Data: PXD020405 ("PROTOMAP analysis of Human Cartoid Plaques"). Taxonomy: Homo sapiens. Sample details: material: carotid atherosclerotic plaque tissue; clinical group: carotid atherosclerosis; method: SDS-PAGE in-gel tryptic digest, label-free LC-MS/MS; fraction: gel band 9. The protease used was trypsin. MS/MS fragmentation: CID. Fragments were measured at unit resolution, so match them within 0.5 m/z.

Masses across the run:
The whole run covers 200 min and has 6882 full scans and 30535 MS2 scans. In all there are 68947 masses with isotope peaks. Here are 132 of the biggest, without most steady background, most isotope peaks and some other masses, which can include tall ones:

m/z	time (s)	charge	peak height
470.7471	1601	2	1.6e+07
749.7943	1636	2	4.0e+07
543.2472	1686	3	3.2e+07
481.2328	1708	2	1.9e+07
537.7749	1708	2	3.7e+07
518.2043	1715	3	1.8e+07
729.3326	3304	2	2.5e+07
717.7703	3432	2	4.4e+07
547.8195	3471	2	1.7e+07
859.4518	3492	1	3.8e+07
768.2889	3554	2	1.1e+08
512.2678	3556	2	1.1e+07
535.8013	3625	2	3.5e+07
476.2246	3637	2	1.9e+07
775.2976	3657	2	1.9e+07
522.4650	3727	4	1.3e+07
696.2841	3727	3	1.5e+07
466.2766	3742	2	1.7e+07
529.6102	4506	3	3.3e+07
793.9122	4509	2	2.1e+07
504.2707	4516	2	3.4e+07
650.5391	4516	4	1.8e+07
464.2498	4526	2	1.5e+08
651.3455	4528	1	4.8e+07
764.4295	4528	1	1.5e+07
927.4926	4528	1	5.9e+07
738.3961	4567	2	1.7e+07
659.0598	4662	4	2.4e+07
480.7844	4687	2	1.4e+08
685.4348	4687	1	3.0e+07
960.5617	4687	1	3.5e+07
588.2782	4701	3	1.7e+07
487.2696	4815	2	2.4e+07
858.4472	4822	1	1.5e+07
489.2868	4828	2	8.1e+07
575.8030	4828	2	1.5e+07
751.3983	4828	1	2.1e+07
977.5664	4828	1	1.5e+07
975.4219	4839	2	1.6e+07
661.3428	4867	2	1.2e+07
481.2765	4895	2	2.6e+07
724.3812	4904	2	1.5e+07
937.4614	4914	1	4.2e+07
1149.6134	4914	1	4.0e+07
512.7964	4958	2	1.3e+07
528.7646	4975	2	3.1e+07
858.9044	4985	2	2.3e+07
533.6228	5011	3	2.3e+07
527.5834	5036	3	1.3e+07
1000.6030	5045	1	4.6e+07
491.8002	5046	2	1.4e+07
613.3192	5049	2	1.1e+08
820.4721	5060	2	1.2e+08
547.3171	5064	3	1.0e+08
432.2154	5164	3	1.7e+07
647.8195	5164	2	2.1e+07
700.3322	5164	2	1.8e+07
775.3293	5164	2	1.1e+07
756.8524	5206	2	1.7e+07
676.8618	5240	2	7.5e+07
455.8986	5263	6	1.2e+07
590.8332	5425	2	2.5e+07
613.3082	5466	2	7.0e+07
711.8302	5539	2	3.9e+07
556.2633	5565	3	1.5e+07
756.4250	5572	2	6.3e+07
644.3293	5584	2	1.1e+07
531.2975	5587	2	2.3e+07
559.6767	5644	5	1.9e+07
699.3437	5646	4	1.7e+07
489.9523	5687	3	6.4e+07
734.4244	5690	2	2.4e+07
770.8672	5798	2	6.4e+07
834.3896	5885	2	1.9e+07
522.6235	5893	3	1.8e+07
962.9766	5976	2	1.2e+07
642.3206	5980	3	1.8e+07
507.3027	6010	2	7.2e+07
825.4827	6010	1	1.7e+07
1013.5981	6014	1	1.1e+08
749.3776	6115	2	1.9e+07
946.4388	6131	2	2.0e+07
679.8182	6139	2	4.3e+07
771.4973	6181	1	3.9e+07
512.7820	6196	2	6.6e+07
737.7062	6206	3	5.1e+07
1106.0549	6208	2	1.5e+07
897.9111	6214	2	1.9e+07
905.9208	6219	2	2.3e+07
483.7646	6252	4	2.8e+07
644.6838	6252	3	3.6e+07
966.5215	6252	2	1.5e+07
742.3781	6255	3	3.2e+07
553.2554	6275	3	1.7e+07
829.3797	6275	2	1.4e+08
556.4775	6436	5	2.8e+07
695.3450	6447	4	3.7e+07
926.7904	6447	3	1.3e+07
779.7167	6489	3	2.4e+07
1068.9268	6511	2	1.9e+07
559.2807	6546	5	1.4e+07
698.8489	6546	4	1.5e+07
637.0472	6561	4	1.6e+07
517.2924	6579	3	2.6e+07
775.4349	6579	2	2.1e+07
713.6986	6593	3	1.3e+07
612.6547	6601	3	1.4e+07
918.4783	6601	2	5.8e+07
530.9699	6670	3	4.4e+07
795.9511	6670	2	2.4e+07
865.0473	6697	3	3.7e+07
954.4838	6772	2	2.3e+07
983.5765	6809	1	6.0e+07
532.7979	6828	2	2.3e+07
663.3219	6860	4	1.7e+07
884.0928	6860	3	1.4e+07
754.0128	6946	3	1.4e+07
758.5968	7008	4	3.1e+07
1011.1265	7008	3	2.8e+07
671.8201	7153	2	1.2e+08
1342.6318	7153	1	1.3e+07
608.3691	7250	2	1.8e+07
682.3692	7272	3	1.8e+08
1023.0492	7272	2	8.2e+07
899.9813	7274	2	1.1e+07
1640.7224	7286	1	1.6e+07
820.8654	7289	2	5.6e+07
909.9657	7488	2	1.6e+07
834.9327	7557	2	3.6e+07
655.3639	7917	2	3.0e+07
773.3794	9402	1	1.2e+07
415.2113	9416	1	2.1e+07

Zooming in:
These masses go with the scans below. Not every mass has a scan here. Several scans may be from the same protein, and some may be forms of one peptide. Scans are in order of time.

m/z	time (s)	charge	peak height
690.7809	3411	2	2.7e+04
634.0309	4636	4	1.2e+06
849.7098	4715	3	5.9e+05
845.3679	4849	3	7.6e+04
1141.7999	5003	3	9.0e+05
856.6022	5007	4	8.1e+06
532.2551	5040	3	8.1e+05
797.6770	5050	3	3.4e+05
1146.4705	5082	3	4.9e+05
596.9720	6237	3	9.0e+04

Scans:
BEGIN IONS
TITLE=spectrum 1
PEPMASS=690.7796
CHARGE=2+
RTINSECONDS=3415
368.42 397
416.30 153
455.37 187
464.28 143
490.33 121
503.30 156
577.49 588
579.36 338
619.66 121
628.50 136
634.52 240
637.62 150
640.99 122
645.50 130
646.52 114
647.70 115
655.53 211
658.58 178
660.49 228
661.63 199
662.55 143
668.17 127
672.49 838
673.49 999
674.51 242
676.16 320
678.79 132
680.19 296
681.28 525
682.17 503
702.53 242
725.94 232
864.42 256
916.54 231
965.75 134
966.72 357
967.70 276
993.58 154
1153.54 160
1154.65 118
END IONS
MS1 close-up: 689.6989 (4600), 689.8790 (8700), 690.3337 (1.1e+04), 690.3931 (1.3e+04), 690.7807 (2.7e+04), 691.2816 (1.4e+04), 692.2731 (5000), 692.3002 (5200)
Putative IDs:
1) LNC[Carbamidomethyl]ED[Carbamidomethyl]IDEC[Carbamidomethyl]R 0.65
From: EGF-containing fibulin-like extracellular matrix protein 1 (EFEMP1, Q12805), if the peptide is right
Interpreted peaks: {"y3 +EC[Carbamidomethyl]R": 464.28, "y4 +D": 579.36, "y6 +D[Carbamidomethyl]I": 864.42, "y7 +E": 993.58, "y8 +C[Carbamidomethyl]": 1153.54, "y8^2+": 577.49, "y9^2+ +N": 634.52, "precursor-18^2+": 681.28, "y8 M+1": 1154.65}

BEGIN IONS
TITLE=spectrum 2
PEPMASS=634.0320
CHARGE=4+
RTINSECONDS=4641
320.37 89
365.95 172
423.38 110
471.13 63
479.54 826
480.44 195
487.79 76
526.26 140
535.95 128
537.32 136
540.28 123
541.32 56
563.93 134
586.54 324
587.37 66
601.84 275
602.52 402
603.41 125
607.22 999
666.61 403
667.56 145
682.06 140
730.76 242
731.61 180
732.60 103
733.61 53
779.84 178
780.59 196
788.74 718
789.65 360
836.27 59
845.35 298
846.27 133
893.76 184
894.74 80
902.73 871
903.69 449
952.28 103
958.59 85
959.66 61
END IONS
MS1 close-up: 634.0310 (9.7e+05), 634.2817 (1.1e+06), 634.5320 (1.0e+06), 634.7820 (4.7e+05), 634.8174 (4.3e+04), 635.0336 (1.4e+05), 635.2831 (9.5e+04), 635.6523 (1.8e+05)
Putative IDs:
1) RGEQC[Carbamidomethyl]VDIDEC[Carbamidomethyl]TIPPYC[Carbamidomethyl]HQR 0.99
From: EGF-containing fibulin-like extracellular matrix protein 1 (EFEMP1, Q12805)
Interpreted peaks: {"y8^2+": 535.95, "y9^2+ +T": 586.54, "y10^2+ +C[Carbamidomethyl]": 666.61, "y11^2+ +E": 730.76, "y11^3+": 487.79, "y13^3+ +ID": 563.93, "y14^2+ +D": 902.73, "y15^2+ +V": 952.28, "b4": 471.13, "b6^2+ +C[Carbamidomethyl]V": 365.95, "b7 +D": 845.35, "b7^2+": 423.38, "b9^2+ +ID": 537.32, "b10^2+ +E": 601.84, "b11^2+ +C[Carbamidomethyl]": 682.06, "y7^2+ or b8^2+": 479.54, "y12^2+ or b13^2+": 788.74, "b8 or b16-18^2+": 958.59, "b7 M+1": 846.27}

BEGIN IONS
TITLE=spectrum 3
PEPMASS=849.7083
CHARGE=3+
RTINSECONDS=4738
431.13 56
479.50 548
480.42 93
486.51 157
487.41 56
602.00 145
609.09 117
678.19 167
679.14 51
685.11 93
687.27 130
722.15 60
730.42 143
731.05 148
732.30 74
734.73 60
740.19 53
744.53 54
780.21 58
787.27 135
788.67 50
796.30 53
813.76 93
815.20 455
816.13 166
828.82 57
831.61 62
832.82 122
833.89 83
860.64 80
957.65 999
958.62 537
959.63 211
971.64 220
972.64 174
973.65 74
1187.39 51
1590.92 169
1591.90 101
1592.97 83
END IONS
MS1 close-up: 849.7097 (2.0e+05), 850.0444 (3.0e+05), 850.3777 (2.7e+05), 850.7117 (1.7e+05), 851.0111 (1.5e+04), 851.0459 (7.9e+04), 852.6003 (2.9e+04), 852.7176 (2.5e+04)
Putative IDs: not identified

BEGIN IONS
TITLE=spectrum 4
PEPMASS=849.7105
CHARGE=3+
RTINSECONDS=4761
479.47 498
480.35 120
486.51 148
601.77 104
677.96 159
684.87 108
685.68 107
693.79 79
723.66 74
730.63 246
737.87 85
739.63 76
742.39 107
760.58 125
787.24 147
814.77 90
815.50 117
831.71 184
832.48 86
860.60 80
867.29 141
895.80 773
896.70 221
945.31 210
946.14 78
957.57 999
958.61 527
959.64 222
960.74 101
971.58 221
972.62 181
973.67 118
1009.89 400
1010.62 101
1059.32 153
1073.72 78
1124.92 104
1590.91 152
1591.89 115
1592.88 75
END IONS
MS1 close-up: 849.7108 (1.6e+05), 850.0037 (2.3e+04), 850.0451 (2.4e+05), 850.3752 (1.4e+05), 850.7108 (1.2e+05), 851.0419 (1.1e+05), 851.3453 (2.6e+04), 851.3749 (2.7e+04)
Putative IDs:
1) RGEQC[Carbamidomethyl]VDIDEC[Propionamide]TIPPYC[Carbamidomethyl]HQR 0.40
From: EGF-containing fibulin-like extracellular matrix protein 1 (EFEMP1, Q12805), if the peptide is right
Interpreted peaks: {"y6": 860.60, "y7 +P": 957.57, "y7^2+": 479.47, "y11^2+": 737.87, "b9": 1073.72, "b10^2+ +E": 601.77, "b12^2+ +C[Propionamide]T": 739.63, "b13 +I": 1590.91, "b6 or b12-18^2+": 730.63, "b13 M+1": 1591.89}

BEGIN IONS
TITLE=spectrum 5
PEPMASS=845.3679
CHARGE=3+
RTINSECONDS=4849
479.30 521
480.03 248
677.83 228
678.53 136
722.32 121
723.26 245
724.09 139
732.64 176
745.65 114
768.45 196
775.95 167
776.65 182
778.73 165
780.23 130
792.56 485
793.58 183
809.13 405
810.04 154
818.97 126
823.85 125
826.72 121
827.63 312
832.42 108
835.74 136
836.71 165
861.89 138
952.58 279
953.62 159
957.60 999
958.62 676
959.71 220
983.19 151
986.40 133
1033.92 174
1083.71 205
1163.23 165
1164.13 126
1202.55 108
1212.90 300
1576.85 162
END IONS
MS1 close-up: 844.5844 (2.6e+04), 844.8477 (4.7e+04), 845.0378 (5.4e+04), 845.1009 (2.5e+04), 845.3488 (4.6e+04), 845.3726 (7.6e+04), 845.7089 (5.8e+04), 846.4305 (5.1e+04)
Putative IDs: unknown

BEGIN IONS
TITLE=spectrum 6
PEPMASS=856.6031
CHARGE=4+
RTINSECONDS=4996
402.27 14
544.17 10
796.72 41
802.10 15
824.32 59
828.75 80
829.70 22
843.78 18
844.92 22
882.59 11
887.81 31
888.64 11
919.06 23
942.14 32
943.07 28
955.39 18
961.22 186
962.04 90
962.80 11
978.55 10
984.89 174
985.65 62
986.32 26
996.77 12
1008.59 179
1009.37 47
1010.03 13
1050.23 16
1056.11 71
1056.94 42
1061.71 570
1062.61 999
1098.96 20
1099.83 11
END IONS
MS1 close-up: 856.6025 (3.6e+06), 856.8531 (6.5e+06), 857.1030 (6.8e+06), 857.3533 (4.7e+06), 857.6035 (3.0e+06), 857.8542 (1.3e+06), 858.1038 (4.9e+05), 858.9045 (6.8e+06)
Putative IDs:
1) IQC[Carbamidomethyl]AAGYEQSEHNVC[Carbamidomethyl]QDIDEC[Carbamidomethyl]TAGTHNC[Carbamidomethyl]R 0.90
From: EGF-containing fibulin-like extracellular matrix protein 1 (EFEMP1, Q12805)
Interpreted peaks: {"y15^2+": 919.06, "y25^3+": 984.89, "y27^3+ +C[Carbamidomethyl]A": 1061.71}

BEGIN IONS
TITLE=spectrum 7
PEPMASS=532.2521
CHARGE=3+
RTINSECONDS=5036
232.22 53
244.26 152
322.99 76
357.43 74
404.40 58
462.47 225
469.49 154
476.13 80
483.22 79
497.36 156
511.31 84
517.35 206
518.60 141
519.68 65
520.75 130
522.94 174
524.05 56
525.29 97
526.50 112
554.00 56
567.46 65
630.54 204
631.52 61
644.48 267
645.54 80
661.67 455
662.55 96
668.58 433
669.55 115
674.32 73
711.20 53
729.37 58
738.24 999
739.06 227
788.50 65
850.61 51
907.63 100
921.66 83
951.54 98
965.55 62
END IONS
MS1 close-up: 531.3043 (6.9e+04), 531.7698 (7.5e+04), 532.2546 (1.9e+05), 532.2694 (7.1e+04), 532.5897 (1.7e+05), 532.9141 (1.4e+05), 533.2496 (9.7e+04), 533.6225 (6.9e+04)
Putative IDs:
1) C[Carbamidomethyl]VNHYGGYLC[Propionamide]LPK 0.60
From: EGF-containing fibulin-like extracellular matrix protein 1 (EFEMP1, Q12805), if the peptide is right
Interpreted peaks: {"y2 +PK": 244.26, "y3 +L": 357.43, "y5 +LC[Propionamide]": 644.48, "y5^2+": 322.99, "y6^2+ +Y": 404.40, "y8 +GG": 921.66, "y11^2+ +NHY": 668.58, "b4": 511.31, "b5 +Y": 674.32, "b7 +GG": 788.50, "b8 +Y": 951.54, "b8^2+": 476.13, "a2": 232.22, "precursor-18^3+": 526.50, "y5 M+1": 645.54}

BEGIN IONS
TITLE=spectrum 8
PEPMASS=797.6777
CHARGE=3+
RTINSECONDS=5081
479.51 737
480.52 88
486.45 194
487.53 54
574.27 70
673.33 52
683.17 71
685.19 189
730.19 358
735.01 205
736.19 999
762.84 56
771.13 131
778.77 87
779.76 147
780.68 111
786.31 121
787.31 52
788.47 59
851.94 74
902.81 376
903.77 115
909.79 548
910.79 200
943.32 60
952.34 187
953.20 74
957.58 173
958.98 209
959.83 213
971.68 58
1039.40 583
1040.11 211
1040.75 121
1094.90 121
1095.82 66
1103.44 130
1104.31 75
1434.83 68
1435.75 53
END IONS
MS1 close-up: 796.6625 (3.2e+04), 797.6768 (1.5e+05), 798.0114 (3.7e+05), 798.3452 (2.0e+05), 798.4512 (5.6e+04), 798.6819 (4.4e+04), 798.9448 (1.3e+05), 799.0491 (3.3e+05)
Putative IDs:
1) GEQC[Propionamide]VDIDEC[Carbamidomethyl]TIPPYC[Carbamidomethyl]HQR 0.40
From: EGF-containing fibulin-like extracellular matrix protein 1 (EFEMP1, Q12805), if the peptide is right
Interpreted peaks: {"y7": 957.58, "y7^2+": 479.51, "y14^2+": 902.81, "y15^2+ +V": 952.34, "y16^2+ +C[Propionamide]": 1039.40, "y17^2+ +Q": 1103.44, "y18^3+ +E": 778.77, "b12": 1434.83, "b6-18": 685.19, "y12-18^2+ or y12-17^2+": 779.76, "b12 M+1": 1435.75}

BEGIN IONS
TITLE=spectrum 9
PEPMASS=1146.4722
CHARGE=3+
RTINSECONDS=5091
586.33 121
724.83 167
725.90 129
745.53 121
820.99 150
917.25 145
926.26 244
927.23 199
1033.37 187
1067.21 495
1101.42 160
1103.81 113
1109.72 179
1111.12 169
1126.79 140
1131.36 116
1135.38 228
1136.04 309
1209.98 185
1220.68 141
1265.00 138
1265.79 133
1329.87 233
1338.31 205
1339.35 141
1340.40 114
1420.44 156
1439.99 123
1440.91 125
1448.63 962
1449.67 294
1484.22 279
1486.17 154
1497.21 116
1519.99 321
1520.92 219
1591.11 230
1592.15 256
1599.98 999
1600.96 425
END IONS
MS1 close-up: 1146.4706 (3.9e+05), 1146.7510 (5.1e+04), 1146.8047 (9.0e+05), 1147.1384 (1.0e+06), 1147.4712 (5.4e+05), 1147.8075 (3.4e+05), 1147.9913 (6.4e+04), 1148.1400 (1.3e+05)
Putative IDs: no confident match

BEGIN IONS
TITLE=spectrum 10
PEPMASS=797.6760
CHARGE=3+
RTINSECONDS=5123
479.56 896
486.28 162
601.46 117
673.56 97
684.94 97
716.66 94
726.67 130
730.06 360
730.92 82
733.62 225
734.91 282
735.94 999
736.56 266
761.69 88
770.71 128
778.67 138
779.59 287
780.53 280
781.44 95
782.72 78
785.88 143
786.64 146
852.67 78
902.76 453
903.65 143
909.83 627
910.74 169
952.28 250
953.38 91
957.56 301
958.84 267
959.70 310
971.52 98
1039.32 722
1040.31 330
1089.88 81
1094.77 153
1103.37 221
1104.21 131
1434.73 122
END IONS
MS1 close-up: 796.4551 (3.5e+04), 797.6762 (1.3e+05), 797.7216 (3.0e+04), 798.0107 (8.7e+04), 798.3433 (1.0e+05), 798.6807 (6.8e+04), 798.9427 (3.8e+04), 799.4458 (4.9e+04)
Putative IDs: none found

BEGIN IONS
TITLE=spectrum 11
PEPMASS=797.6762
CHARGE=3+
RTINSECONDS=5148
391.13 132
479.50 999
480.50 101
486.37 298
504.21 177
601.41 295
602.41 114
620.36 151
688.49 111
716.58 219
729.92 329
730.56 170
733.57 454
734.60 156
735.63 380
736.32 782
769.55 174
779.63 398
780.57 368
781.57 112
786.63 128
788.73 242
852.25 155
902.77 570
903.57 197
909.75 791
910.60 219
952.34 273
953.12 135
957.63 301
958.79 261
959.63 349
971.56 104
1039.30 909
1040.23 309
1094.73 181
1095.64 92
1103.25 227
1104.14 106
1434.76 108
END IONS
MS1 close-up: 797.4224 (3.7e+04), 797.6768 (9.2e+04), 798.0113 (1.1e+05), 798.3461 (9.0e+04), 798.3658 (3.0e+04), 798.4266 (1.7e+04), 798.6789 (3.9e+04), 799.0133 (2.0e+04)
Putative IDs:
1) GEQC[Propionamide]VDIDEC[Carbamidomethyl]TIPPYC[Carbamidomethyl]HQR 0.40
From: EGF-containing fibulin-like extracellular matrix protein 1 (EFEMP1, Q12805), if the peptide is right
Interpreted peaks: {"y7": 957.63, "y7^2+": 479.50, "y12^2+": 788.73, "y14^2+ +DI": 902.77, "y15^2+ +V": 952.34, "y16^2+ +C[Propionamide]": 1039.30, "y17^2+ +Q": 1103.25, "y17^3+": 735.63, "b12": 1434.76}

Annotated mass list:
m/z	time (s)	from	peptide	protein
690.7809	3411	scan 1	LNC[Carbamidomethyl]ED[Carbamidomethyl]IDEC[Carbamidomethyl]R (uncertain)	EFEMP1, if the peptide is right
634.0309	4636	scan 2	RGEQC[Carbamidomethyl]VDIDEC[Carbamidomethyl]TIPPYC[Carbamidomethyl]HQR	EFEMP1
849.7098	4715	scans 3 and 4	RGEQC[Carbamidomethyl]VDIDEC[Propionamide]TIPPYC[Carbamidomethyl]HQR (only a guess)	EFEMP1, if the peptide is right
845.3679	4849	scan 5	not assigned	-
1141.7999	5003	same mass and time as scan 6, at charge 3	IQC[Carbamidomethyl]AAGYEQSEHNVC[Carbamidomethyl]QDIDEC[Carbamidomethyl]TAGTHNC[Carbamidomethyl]R	EFEMP1
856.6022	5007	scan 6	IQC[Carbamidomethyl]AAGYEQSEHNVC[Carbamidomethyl]QDIDEC[Carbamidomethyl]TAGTHNC[Carbamidomethyl]R	EFEMP1
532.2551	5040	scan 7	C[Carbamidomethyl]VNHYGGYLC[Propionamide]LPK (uncertain)	EFEMP1, if the peptide is right
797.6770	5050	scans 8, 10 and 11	GEQC[Propionamide]VDIDEC[Carbamidomethyl]TIPPYC[Carbamidomethyl]HQR (only a guess)	EFEMP1, if the peptide is right
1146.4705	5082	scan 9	not assigned	-
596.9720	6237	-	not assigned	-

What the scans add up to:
- Scans 2 and 6: 2 peptides of EGF-containing fibulin-like extracellular matrix protein 1 (EFEMP1, Q12805). These scans cover residues 157-185 and 208-227 of its 493 residues. Scans 1, 4, 7, 8 and 11 may belong here too.